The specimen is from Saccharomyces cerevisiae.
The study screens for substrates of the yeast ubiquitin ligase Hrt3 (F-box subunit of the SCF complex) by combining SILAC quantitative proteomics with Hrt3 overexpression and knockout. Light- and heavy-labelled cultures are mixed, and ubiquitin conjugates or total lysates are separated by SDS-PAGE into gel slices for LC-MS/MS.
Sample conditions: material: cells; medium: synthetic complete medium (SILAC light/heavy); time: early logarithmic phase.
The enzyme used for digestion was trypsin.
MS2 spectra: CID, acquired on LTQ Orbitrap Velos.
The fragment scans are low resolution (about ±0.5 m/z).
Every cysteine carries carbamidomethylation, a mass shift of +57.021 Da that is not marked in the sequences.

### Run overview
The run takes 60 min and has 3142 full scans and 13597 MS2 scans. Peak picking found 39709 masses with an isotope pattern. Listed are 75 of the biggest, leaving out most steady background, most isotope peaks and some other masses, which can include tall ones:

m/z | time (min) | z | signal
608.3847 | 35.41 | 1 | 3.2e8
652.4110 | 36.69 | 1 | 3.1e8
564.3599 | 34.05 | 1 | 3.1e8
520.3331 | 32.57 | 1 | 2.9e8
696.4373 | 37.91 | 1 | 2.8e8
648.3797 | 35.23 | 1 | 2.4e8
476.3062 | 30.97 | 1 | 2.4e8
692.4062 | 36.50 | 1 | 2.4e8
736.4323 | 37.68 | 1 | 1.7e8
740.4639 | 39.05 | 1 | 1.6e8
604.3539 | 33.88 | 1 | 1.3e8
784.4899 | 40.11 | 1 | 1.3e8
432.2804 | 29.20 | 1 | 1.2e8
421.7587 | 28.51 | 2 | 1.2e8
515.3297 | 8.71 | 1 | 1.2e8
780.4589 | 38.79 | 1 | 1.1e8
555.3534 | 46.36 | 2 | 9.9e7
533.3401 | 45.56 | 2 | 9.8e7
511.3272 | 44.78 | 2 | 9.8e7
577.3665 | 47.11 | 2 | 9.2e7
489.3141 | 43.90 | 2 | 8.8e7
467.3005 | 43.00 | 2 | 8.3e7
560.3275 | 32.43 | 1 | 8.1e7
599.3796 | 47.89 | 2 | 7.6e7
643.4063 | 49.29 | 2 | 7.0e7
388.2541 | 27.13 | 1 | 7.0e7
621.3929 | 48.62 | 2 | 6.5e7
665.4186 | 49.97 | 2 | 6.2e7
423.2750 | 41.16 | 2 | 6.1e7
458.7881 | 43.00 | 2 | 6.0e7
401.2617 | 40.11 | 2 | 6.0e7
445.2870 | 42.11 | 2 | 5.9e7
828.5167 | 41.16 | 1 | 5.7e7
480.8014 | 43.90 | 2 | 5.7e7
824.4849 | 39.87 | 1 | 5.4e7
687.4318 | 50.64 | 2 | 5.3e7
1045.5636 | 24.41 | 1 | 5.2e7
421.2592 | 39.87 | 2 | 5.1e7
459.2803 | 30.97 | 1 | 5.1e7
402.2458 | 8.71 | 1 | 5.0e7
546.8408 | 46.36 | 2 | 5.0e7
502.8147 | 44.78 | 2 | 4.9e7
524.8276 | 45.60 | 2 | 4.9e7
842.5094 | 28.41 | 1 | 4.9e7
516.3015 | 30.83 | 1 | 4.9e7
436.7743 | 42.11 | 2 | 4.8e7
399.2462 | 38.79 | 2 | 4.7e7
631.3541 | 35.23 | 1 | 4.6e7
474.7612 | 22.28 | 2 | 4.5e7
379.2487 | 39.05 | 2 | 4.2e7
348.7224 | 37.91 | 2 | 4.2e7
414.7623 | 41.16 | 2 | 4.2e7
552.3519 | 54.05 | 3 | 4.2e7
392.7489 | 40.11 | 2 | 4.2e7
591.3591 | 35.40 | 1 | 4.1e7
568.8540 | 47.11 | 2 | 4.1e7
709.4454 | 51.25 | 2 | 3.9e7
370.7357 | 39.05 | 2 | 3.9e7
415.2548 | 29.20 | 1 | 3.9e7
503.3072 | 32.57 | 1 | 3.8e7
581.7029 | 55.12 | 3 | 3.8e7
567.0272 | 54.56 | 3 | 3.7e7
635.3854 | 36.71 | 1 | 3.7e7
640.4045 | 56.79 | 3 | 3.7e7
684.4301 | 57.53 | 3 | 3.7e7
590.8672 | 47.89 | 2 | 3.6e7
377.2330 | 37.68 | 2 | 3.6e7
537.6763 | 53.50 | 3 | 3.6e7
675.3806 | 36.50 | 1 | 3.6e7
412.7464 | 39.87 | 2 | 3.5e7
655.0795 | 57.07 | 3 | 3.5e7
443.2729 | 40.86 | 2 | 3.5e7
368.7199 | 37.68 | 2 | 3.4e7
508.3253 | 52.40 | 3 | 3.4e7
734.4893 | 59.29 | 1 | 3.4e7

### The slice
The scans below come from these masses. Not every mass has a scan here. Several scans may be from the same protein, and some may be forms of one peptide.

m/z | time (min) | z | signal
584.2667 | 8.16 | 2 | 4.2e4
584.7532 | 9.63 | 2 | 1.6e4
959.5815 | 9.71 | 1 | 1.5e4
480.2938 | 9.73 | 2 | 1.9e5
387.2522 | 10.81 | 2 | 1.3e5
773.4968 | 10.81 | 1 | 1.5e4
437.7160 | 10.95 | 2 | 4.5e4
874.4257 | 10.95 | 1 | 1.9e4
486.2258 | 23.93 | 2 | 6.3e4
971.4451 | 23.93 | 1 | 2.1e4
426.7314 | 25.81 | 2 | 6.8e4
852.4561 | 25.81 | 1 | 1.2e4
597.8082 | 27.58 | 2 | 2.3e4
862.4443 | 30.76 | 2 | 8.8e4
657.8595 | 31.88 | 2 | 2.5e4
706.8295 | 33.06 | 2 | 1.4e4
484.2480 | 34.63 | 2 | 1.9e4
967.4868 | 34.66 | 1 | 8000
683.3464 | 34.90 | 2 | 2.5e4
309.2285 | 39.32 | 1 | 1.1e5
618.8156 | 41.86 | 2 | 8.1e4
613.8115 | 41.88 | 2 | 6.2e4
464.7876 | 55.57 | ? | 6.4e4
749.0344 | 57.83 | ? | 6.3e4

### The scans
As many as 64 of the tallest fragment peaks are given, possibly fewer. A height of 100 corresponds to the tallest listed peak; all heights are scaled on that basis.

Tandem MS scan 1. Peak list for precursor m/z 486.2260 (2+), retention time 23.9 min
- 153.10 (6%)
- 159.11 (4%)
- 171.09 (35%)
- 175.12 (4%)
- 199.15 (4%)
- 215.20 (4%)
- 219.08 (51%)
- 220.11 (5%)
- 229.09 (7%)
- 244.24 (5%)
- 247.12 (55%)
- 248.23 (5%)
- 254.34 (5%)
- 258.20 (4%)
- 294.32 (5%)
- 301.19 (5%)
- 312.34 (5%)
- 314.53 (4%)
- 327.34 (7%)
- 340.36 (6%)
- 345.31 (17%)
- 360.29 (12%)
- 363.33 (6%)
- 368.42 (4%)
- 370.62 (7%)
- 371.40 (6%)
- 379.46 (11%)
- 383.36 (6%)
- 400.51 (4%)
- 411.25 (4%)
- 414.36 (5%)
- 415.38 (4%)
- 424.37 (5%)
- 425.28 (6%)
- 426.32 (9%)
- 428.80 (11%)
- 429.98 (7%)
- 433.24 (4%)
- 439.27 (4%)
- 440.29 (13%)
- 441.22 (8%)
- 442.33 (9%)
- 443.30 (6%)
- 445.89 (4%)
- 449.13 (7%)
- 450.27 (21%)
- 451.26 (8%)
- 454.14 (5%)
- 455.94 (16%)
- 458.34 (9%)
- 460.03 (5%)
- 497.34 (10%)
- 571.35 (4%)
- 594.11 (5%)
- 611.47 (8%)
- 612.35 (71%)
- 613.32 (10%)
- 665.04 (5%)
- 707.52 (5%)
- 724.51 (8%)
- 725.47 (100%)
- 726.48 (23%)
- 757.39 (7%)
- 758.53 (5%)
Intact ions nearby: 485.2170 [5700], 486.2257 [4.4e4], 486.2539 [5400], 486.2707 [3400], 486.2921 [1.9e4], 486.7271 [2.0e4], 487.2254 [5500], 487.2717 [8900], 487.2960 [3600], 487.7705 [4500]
Assignments: 153.10 y1, 219.08 a2, 229.09 b2-H2O, 247.12 b2, 254.34 y2, 360.29 b3, 368.42 y3, 428.80 y7++, 497.34 y4, 612.35 y5, 613.32 y5 isotope, 707.52 y6-H2O, 725.47 y6, 726.48 y6 isotope
Ranked matches:
  DMLDENTK(+6), 0.99
Protein: S-adenosylmethionine synthase 1 (SAM1, P10659) (or a close relative)

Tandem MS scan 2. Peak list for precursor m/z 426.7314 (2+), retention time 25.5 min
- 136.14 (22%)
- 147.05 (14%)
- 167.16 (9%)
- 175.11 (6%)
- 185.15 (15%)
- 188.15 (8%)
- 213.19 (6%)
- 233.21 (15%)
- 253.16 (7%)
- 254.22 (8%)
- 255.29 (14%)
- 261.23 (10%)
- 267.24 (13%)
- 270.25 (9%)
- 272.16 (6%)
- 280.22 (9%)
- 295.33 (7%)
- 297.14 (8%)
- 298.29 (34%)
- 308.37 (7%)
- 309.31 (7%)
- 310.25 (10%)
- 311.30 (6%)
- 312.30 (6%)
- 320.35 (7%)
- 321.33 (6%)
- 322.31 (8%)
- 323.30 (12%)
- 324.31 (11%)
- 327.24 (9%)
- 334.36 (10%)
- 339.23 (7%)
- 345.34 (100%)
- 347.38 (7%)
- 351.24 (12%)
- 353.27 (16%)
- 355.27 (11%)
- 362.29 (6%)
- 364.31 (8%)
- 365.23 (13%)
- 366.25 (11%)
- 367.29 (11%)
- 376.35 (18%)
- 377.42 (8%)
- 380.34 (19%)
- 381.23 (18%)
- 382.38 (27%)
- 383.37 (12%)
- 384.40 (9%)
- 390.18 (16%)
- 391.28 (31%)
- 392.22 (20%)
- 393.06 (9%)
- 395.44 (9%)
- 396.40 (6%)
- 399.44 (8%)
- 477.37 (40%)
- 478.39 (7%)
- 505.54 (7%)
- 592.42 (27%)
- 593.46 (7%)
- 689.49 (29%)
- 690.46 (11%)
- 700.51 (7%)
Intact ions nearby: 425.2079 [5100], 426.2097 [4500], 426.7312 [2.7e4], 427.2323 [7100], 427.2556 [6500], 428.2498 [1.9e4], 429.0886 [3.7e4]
Assignments: 233.21 a2, 261.23 b2, 345.34 y6++, 362.29 y3-H2O, 376.35 b3, 380.34 y3, 477.37 y4, 478.39 y4 isotope, 592.42 y5, 593.46 y5 isotope, 689.49 y6, 690.46 y6 isotope, 700.51 b6
Ranked matches:
  YPDPNIK(+6), 0.98
Protein: Small ribosomal subunit protein eS4B (RPS4B, P0CX36)

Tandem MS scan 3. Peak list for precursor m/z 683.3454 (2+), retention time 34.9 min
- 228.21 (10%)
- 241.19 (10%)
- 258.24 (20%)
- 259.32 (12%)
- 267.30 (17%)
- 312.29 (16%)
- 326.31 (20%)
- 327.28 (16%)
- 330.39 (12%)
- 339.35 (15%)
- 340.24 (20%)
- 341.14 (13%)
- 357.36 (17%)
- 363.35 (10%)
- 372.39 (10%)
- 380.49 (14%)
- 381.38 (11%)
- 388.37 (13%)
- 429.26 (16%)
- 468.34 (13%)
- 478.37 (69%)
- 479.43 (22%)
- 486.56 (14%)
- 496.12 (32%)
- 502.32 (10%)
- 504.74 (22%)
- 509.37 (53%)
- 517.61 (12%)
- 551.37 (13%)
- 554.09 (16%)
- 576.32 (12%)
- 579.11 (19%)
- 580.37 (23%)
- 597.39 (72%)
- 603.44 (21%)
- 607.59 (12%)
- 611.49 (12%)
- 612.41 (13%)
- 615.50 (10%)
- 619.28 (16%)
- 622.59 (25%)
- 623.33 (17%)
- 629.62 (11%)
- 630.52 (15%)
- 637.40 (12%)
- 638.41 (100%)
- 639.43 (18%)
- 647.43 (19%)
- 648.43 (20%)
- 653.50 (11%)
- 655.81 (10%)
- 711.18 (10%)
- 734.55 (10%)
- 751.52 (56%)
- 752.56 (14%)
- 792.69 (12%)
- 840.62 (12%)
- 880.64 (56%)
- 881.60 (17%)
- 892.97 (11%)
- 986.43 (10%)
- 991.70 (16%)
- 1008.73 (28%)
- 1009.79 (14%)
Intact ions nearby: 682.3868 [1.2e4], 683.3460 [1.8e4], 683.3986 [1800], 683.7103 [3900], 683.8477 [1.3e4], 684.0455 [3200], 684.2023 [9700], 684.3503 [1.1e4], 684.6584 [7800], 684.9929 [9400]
Assignments: 241.19 b2-H2O, 267.30 y2, 340.24 b3-H2O, 363.35 y3-NH3, 380.49 y3, 468.34 b4-H2O, 509.37 y4, 597.39 b5-H2O, 638.41 y5, 639.43 y5 isotope, 751.52 y6, 752.56 y6 isotope, 880.64 y7, 881.60 y7 isotope, 986.43 b8, 1008.73 y8, 1009.79 y8 isotope
Ranked matches:
  EEVQELEELNK(+6), 0.50
  EEVQEIEELNK(+6), 0.50
Leucine and isoleucine cannot be told apart here.
Protein: ATP-dependent molecular chaperone HSC82 (HSC82, P15108) (or a close relative)

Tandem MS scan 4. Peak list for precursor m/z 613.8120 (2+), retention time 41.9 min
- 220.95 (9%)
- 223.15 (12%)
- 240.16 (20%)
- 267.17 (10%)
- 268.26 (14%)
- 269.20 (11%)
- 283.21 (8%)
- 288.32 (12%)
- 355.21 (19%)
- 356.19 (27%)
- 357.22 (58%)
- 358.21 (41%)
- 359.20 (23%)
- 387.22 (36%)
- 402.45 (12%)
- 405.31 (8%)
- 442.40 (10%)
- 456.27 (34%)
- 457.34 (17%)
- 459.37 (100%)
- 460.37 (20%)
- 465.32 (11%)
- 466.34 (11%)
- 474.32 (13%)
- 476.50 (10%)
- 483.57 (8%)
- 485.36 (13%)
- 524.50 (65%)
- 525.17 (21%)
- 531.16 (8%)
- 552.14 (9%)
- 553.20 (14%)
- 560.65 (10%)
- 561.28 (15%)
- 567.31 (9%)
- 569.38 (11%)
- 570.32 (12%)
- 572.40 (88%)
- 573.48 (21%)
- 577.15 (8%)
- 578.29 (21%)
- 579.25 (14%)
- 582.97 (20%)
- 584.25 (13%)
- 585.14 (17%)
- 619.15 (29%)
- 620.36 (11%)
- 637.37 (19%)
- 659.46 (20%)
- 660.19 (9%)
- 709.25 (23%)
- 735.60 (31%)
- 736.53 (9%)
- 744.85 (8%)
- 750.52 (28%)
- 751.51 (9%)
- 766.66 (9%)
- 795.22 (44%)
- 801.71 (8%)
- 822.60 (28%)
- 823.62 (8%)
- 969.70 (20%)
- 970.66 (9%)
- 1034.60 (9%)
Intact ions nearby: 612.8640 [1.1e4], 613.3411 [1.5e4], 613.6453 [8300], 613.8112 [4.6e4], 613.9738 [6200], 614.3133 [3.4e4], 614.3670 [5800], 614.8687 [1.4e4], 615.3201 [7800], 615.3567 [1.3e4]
Assignments: 240.16 b2-H2O, 288.32 y2, 387.22 b3-H2O, 402.45 y3, 405.31 b3, 442.40 y4-NH3, 459.37 y4, 460.37 y4 isotope, 474.32 b4-H2O, 485.36 y8++, 572.40 y5, 573.48 y5 isotope, 637.37 b5-H2O, 735.60 y6, 736.53 y6 isotope, 750.52 b6-H2O, 751.51 b6-H2O isotope, 822.60 y7, 823.62 y7 isotope, 969.70 y8, 970.66 y8 isotope, 1034.60 b9-H2O
Ranked matches:
  EQFSYLGNLR, 0.99
Protein: Nicotinate phosphoribosyltransferase (NPT1, P39683)

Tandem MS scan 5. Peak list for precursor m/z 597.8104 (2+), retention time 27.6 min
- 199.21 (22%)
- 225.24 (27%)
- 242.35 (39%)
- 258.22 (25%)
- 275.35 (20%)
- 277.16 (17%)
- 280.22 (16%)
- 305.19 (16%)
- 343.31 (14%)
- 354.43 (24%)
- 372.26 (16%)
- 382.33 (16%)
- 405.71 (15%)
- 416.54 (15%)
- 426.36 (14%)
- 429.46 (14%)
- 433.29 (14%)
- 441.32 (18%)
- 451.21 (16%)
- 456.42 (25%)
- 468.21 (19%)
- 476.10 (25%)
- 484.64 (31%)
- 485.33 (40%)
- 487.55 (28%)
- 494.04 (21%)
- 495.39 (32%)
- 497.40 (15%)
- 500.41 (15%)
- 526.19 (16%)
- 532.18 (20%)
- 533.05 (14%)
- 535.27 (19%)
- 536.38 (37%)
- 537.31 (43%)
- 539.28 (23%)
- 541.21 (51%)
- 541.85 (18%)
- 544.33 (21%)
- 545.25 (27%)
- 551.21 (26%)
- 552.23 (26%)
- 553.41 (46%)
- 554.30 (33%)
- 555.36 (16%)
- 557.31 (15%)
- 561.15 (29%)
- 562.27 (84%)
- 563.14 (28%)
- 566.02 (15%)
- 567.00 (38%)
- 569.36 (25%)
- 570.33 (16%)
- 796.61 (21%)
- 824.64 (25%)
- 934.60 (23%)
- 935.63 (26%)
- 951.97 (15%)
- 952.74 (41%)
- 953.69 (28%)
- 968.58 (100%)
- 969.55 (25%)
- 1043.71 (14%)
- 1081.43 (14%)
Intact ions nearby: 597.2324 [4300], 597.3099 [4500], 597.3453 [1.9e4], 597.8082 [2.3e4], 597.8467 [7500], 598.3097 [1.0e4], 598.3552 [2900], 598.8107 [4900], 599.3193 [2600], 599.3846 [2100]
Assignments: 199.21 a2, 429.46 y3, 456.42 y7++ or b8-H2O++, 484.64 y8++, 536.38 b5, 541.21 y9++, 544.33 y4, 968.58 y8, 969.55 y8 isotope, 1081.43 y9
Ranked matches:
  IIGDHDDYIK(+6), 0.99
Protein: DUB-associated factor 1 (DUF1, Q99247)

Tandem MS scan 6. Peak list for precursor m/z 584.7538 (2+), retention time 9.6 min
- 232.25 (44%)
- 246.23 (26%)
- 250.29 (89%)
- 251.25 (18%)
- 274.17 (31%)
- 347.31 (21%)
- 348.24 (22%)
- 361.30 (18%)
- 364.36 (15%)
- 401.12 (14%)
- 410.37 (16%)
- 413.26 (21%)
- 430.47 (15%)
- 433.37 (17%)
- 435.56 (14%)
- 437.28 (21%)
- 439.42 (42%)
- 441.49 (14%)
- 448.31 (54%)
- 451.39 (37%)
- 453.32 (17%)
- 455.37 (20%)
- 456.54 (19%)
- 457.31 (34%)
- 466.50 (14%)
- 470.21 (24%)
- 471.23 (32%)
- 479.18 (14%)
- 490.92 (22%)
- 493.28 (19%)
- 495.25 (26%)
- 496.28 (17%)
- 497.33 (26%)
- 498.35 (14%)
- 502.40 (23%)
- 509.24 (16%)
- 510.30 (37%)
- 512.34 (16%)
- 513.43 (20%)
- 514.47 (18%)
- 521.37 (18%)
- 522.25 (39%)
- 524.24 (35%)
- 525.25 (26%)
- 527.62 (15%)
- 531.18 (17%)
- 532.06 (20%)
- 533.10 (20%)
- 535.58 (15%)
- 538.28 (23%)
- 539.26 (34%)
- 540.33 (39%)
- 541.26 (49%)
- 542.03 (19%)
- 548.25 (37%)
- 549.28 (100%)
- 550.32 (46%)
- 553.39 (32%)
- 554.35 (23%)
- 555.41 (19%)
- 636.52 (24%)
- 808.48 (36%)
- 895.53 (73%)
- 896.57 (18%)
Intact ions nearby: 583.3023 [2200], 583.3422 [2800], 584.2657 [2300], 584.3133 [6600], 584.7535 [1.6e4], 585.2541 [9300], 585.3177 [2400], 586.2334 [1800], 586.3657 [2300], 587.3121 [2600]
Assignments: 246.23 a2, 274.17 b2, 361.30 b3, 448.31 y8++, 522.25 y4, 541.26 y9++, 636.52 y5, 808.48 y7, 895.53 y8, 896.57 y8 isotope
Ranked matches:
  SWSGDNEAHR(+10), 0.95
Protein: Nicotinate phosphoribosyltransferase (NPT1, P39683)

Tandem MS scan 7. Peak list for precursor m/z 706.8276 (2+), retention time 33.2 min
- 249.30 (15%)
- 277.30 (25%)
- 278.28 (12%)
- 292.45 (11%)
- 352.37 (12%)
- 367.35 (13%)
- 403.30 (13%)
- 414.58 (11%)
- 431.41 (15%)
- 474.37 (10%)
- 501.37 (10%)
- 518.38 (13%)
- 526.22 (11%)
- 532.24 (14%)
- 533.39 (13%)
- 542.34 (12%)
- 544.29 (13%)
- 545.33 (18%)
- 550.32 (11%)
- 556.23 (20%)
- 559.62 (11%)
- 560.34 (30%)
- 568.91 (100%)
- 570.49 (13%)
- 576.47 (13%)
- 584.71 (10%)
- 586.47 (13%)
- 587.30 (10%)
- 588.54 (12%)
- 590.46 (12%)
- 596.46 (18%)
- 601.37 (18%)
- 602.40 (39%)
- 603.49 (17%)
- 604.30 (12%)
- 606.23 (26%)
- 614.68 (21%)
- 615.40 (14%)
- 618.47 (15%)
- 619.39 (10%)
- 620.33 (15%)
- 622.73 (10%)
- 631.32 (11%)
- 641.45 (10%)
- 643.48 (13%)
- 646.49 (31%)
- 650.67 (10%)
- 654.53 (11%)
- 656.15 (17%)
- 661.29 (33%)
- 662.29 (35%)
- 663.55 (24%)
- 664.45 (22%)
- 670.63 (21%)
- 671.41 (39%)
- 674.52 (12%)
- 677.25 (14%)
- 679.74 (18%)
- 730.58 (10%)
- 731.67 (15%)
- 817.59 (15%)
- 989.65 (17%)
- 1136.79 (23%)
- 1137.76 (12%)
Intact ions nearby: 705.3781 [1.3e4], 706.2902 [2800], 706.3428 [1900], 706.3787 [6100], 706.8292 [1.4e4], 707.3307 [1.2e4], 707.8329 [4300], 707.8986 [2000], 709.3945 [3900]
Assignments: 249.30 a2, 277.30 b2, 431.41 y3, 545.33 y4, 568.91 y10++, 596.46 b5, 602.40 y5, 603.49 y5 isotope, 650.67 y11++, 730.58 y6, 817.59 y7, 989.65 y9, 1136.79 y10, 1137.76 y10 isotope
Ranked matches:
  LYFGDSQGNVM(ox)R(+10), 0.99
Protein: DUB-associated factor 1 (DUF1, Q99247)

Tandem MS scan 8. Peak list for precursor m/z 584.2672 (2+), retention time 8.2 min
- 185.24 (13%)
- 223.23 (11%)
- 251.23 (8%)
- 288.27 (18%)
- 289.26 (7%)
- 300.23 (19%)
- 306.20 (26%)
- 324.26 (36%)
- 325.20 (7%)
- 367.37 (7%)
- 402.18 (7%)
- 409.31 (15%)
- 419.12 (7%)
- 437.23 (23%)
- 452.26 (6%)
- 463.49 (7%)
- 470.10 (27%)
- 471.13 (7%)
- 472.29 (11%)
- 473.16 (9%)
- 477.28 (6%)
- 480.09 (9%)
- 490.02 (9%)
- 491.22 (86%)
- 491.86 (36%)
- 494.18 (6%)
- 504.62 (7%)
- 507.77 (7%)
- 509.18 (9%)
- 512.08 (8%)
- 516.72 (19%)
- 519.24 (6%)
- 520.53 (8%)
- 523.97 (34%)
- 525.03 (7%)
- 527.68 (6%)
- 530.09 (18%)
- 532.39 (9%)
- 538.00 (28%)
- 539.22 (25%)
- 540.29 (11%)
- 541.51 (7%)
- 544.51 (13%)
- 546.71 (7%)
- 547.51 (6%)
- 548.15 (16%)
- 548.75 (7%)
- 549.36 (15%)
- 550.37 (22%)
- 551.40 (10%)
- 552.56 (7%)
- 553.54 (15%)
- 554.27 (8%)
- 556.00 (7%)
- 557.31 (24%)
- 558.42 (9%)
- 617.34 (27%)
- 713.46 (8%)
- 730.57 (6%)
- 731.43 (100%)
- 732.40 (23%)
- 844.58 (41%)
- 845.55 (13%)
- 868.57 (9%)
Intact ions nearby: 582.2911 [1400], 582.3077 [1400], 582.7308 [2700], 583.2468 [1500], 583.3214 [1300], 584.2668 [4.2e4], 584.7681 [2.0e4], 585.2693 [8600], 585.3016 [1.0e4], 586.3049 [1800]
Assignments: 185.24 y1, 300.23 y2, 306.20 b3-H2O, 324.26 b3, 409.31 a4, 437.23 b4, 491.22 y8++, 530.09 y4, 556.00 y9++, 617.34 y5, 713.46 y6-H2O, 731.43 y6, 732.40 y6 isotope, 844.58 y7, 845.55 y7 isotope, 868.57 b8
Ranked matches:
  GEHINSTEDR(+10), 0.99
Protein: Glucose-6-phosphate isomerase (PGI1, P12709)

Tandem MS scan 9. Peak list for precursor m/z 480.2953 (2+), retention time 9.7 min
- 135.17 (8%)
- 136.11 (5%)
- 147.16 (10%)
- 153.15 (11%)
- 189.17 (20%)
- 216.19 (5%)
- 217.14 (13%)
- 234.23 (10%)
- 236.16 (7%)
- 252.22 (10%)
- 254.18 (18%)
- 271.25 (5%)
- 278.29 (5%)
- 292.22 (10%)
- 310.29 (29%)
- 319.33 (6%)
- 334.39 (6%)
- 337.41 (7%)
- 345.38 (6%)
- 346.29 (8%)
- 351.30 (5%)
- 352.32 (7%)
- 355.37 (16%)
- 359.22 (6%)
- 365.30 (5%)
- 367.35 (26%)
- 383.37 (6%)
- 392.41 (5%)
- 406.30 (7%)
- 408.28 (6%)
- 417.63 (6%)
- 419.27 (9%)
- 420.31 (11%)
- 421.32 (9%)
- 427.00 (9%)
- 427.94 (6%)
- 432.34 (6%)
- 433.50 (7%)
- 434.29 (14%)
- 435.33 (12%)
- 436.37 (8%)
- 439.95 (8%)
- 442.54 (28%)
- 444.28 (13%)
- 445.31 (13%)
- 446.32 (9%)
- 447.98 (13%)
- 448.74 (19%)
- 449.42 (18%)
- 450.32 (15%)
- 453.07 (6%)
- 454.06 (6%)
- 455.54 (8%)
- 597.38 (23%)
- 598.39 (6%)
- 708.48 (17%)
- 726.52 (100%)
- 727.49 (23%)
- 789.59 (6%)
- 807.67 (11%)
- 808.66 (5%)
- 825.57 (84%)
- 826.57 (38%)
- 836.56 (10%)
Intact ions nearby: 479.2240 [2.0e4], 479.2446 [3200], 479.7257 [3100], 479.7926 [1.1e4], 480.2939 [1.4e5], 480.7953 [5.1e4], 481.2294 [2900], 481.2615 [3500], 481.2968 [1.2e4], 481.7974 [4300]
Assignments: 135.17 y1-H2O, 153.15 y1, 216.19 b2-H2O, 217.14 b2-NH3, 234.23 b2, 236.16 y2-H2O, 254.18 y2, 337.41 y3-H2O, 345.38 b3-H2O, 346.29 b3-NH3, 355.37 y3, 597.38 y5, 598.39 y5 isotope, 708.48 y6-H2O, 726.52 y6, 727.49 y6 isotope, 789.59 b7-H2O, 807.67 b7, 808.66 b7 isotope, 825.57 y7, 826.57 y7 isotope
Ranked matches:
  K(+6)VEELTTK(+6), 0.99
Protein: ATP-dependent RNA helicase eIF4A (TIF1, P10081)

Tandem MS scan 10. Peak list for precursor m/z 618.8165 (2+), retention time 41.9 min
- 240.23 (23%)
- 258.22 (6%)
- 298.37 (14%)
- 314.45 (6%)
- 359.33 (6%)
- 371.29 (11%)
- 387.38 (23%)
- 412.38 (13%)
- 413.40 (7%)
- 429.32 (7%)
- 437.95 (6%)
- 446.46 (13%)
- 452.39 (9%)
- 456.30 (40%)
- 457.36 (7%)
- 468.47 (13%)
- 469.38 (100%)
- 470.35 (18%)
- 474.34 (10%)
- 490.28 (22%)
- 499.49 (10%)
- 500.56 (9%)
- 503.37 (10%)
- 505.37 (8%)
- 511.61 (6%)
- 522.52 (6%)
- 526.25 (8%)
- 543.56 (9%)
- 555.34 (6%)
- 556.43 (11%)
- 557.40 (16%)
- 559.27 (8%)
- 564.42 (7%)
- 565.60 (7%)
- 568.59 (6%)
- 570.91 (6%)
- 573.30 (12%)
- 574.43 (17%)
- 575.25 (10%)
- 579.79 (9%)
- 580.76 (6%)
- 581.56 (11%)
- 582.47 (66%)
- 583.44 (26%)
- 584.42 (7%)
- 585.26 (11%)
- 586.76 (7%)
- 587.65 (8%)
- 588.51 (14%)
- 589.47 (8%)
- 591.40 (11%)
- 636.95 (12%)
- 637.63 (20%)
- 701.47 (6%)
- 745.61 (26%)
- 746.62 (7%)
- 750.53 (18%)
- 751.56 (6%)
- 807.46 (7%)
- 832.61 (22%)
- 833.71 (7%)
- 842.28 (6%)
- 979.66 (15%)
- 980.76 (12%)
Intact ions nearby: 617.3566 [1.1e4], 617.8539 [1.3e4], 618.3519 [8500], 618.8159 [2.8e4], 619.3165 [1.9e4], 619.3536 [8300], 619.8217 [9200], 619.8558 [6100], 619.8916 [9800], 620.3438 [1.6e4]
Compared with scan 4, this peptide measures about 10.01 Da heavier. Moved by the same mass: scan 4's y2 to 298.37, y3 to 412.38, y4 to 469.38, y5 to 582.47, y6 to 745.61.
Assignments: 240.23 b2-H2O, 258.22 b2, 298.37 y2, 387.38 b3-H2O, 412.38 y3, 452.39 y4-NH3, 469.38 y4, 470.35 y4 isotope, 474.34 b4-H2O, 582.47 y5, 583.44 y5 isotope, 745.61 y6, 746.62 y6 isotope, 750.53 b6-H2O, 807.46 b7-H2O, 832.61 y7, 833.71 y7 isotope, 979.66 y8
Ranked matches:
  EQFSYLGNLR(+10), 0.99
Protein: Nicotinate phosphoribosyltransferase (NPT1, P39683)

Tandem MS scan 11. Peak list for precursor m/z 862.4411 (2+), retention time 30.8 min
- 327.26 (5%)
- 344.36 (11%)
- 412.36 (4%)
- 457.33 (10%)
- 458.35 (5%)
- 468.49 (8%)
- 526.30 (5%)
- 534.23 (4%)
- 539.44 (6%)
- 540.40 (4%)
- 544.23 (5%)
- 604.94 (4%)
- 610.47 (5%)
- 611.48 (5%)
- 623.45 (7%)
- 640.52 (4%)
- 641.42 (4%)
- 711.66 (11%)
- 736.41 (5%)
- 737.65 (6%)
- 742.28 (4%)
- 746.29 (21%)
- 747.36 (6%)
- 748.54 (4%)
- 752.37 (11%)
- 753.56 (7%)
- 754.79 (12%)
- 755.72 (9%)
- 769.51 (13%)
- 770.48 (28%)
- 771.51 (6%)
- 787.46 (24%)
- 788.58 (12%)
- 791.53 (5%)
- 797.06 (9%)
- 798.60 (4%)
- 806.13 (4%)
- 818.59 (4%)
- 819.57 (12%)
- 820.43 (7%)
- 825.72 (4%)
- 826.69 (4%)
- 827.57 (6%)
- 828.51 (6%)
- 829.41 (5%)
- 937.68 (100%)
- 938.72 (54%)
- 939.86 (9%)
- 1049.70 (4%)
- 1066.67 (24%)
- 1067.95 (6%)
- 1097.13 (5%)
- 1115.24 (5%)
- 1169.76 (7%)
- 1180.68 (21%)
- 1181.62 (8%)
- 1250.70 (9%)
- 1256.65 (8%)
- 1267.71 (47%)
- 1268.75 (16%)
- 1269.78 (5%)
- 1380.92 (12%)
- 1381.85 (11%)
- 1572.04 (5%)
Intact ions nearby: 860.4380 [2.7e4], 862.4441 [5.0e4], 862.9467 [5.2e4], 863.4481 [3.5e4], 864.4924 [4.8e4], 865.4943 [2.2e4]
Assignments: 327.26 b3-NH3, 344.36 b3, 457.33 b4, 468.49 y4, 526.30 b5-H2O, 539.44 y5, 544.23 b5, 610.47 y6, 640.52 b6-H2O, 711.66 y7, 769.51 b7-H2O, 770.48 b7-NH3, 771.51 b7-NH3 isotope, 787.46 b7, 788.58 b7 isotope, 937.68 y9, 938.72 y9 isotope, 1049.70 y10-NH3, 1066.67 y10, 1180.68 y11, 1181.62 y11 isotope, 1250.70 y12-NH3, 1256.65 b12, 1267.71 y12, 1268.75 y12 isotope, 1380.92 y13, 1381.85 y13 isotope
Ranked matches:
  NTQLSNEPETAATTIK(+6), 0.99
Protein: DUB-associated factor 1 (DUF1, Q99247)

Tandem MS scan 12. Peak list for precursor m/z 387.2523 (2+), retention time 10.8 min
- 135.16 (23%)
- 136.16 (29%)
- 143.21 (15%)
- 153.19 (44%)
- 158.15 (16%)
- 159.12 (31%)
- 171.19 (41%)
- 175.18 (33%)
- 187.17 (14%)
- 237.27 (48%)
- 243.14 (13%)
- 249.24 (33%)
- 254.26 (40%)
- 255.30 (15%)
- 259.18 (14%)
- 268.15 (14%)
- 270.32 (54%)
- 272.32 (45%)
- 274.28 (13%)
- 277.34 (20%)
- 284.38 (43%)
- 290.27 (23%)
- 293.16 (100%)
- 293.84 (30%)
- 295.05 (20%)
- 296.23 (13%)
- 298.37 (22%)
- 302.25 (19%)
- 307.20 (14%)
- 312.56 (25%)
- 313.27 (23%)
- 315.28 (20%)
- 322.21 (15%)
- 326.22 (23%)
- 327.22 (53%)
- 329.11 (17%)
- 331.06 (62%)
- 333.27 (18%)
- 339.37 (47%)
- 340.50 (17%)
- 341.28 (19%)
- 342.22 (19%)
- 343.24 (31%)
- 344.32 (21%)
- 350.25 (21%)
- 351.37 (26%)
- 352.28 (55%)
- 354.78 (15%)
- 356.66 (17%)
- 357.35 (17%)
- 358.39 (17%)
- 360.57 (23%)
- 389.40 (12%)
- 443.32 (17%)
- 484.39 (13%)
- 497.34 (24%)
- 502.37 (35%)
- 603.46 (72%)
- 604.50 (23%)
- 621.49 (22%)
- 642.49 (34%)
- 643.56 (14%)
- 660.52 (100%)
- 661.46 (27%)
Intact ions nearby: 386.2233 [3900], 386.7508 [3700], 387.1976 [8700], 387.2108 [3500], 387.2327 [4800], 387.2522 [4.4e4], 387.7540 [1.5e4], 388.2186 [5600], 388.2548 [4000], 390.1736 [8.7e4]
Assignments: 135.16 y1-H2O, 136.16 y1-NH3, 143.21 a2, 153.19 y1, 171.19 b2, 254.26 b3-H2O, 272.32 b3, 290.27 y2, 331.06 y6++, 389.40 y3, 484.39 b5, 502.37 y4, 603.46 y5, 604.50 y5 isotope, 621.49 b6, 660.52 y6, 661.46 y6 isotope
Ranked matches:
  IGTIVHK(+6), 0.99
Protein: Small ribosomal subunit protein eS4B (RPS4B, P0CX36)

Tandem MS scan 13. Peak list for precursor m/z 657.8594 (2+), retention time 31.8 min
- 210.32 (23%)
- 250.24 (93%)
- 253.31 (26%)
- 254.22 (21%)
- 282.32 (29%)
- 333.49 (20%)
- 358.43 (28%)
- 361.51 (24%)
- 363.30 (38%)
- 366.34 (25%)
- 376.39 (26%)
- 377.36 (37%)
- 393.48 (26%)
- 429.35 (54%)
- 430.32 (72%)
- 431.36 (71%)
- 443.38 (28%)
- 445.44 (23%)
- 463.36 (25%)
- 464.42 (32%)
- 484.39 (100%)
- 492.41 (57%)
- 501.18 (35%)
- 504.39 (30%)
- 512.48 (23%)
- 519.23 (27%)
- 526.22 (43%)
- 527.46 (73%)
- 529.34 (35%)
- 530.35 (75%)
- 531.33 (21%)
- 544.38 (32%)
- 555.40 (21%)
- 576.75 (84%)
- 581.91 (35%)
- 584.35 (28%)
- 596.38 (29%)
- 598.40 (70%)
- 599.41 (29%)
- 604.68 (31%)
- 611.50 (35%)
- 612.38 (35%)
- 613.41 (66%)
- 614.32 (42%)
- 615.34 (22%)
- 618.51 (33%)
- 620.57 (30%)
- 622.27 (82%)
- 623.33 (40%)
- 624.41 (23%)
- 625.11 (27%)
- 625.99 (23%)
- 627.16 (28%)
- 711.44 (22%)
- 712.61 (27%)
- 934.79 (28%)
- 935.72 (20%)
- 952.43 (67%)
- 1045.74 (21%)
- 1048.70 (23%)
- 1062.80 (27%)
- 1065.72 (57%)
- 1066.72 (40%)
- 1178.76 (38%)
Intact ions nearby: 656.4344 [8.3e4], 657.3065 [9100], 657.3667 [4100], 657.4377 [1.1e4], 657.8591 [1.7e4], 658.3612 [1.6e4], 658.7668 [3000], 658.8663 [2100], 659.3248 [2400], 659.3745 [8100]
Assignments: 250.24 y2, 253.31 b2, 363.30 y3, 555.40 a5, 604.68 y5, 711.44 b7, 934.79 y9, 935.72 y9 isotope, 952.43 b9, 1062.80 y10, 1065.72 b10, 1066.72 b10 isotope
Ranked matches:
  HDQTTGALQLPK(+6), 0.99
Protein: DUB-associated factor 1 (DUF1, Q99247)

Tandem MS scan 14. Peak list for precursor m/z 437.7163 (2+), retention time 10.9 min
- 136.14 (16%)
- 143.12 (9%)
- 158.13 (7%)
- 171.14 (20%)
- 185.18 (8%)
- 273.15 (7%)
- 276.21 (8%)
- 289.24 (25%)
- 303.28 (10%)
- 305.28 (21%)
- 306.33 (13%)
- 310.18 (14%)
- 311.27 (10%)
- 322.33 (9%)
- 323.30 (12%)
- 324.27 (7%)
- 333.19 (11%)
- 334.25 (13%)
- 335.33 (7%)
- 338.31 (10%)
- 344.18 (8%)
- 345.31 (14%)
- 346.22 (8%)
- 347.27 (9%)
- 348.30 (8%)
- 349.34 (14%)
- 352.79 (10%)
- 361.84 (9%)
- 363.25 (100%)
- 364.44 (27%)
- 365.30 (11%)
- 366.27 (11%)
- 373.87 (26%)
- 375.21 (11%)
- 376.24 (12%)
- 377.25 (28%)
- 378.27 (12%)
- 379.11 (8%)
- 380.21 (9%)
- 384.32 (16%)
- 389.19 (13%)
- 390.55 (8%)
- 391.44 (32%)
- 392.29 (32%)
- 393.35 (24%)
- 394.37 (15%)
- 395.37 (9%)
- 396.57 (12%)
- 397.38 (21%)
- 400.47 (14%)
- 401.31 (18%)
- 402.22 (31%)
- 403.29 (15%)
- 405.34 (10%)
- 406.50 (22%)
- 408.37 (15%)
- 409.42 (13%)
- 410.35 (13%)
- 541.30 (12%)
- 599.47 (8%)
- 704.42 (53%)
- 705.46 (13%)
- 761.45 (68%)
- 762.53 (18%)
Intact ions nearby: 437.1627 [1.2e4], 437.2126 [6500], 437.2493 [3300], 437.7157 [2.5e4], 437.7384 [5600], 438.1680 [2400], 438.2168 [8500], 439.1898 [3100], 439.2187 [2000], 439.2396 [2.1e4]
Assignments: 136.14 Imm-Y, 143.12 a2, 171.14 b2, 334.25 b3, 541.30 y5, 704.42 y6, 705.46 y6 isotope, 761.45 y7, 762.53 y7 isotope
Ranked matches:
  IGYDDSAK(+6), 0.95
Protein: S-adenosylmethionine synthase 1 (SAM1, P10659) (or a close relative)

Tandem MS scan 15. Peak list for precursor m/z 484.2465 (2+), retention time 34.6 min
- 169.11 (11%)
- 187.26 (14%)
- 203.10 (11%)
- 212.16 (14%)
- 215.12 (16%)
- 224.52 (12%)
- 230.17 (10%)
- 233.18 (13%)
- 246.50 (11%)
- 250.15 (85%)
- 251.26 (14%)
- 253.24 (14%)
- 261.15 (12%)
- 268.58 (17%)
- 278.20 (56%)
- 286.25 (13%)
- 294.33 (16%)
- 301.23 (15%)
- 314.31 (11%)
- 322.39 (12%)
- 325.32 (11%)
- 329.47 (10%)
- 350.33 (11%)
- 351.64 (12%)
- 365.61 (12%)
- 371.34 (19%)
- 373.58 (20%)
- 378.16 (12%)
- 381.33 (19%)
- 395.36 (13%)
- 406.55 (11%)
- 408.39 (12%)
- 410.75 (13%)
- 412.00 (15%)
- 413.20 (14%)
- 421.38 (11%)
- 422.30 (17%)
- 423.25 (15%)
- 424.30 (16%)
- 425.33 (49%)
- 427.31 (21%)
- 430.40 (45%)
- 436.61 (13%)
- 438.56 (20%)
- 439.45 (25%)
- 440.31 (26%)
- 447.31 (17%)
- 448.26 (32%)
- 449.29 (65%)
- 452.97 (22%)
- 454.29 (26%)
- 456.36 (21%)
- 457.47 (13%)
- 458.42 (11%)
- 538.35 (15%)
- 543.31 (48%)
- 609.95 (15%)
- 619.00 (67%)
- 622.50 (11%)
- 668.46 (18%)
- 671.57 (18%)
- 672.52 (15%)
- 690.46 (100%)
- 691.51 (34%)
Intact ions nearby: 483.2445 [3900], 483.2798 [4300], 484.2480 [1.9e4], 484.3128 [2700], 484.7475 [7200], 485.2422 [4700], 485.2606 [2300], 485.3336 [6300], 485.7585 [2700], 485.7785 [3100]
Assignments: 250.15 a2, 261.15 b2-NH3, 278.20 b2, 425.33 b3, 430.40 y4, 538.35 b4, 543.31 y5, 690.46 y6, 691.51 y6 isotope
Ranked matches:
  NYFLTSGR(+10), 0.98
Protein: DUB-associated factor 1 (DUF1, Q99247)

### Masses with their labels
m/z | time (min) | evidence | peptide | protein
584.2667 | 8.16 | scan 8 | GEHINSTEDR(+10) | PGI1
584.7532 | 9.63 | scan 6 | SWSGDNEAHR(+10) | NPT1
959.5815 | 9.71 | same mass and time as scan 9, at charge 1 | K(+6)VEELTTK(+6) | TIF1
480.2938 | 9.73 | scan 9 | K(+6)VEELTTK(+6) | TIF1
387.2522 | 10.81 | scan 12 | IGTIVHK(+6) | RPS4B
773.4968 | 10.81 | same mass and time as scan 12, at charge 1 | IGTIVHK(+6) | RPS4B
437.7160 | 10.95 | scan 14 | IGYDDSAK(+6) | SAM1 (or a close relative)
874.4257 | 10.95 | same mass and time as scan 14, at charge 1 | IGYDDSAK(+6) | SAM1 (or a close relative)
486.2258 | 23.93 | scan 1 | DMLDENTK(+6) | SAM1 (or a close relative)
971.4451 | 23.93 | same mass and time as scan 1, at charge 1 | DMLDENTK(+6) | SAM1 (or a close relative)
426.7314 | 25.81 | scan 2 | YPDPNIK(+6) | RPS4B
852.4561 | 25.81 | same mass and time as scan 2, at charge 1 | YPDPNIK(+6) | RPS4B
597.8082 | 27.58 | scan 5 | IIGDHDDYIK(+6) | DUF1
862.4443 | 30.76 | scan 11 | NTQLSNEPETAATTIK(+6) | DUF1
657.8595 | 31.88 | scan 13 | HDQTTGALQLPK(+6) | DUF1
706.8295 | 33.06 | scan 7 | LYFGDSQGNVM(ox)R(+10) | DUF1
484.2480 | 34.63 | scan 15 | NYFLTSGR(+10) | DUF1
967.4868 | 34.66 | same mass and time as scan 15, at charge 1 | NYFLTSGR(+10) | DUF1
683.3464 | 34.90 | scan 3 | EEVQELEELNK(+6) (I or L uncertain) | HSC82 (or a close relative)
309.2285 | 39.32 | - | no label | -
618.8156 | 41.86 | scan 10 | EQFSYLGNLR(+10) | NPT1
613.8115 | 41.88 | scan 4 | EQFSYLGNLR | NPT1
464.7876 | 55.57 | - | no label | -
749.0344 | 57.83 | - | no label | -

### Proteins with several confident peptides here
- Scans 1 and 14: 2 peptides of S-adenosylmethionine synthase 1 (SAM1, P10659). These scans cover residues 77-84 and 221-228 of its 382 residues. Each could also come from a close relative.
- Scans 2 and 12: 2 peptides of Small ribosomal subunit protein eS4B (RPS4B, P0CX36). These scans cover residues 149-155 and 192-198 of its 261 residues.
- Scans 4, 6 and 10: 2 peptides of Nicotinate phosphoribosyltransferase (NPT1, P39683). These scans cover residues 55-64 and 418-427 of its 429 residues.
- Scans 5, 7, 11, 13 and 15: 5 peptides of DUB-associated factor 1 (DUF1, Q99247). These scans cover residues 38-45, 54-69, 126-135, 301-312 and 334-345 of its 1116 residues.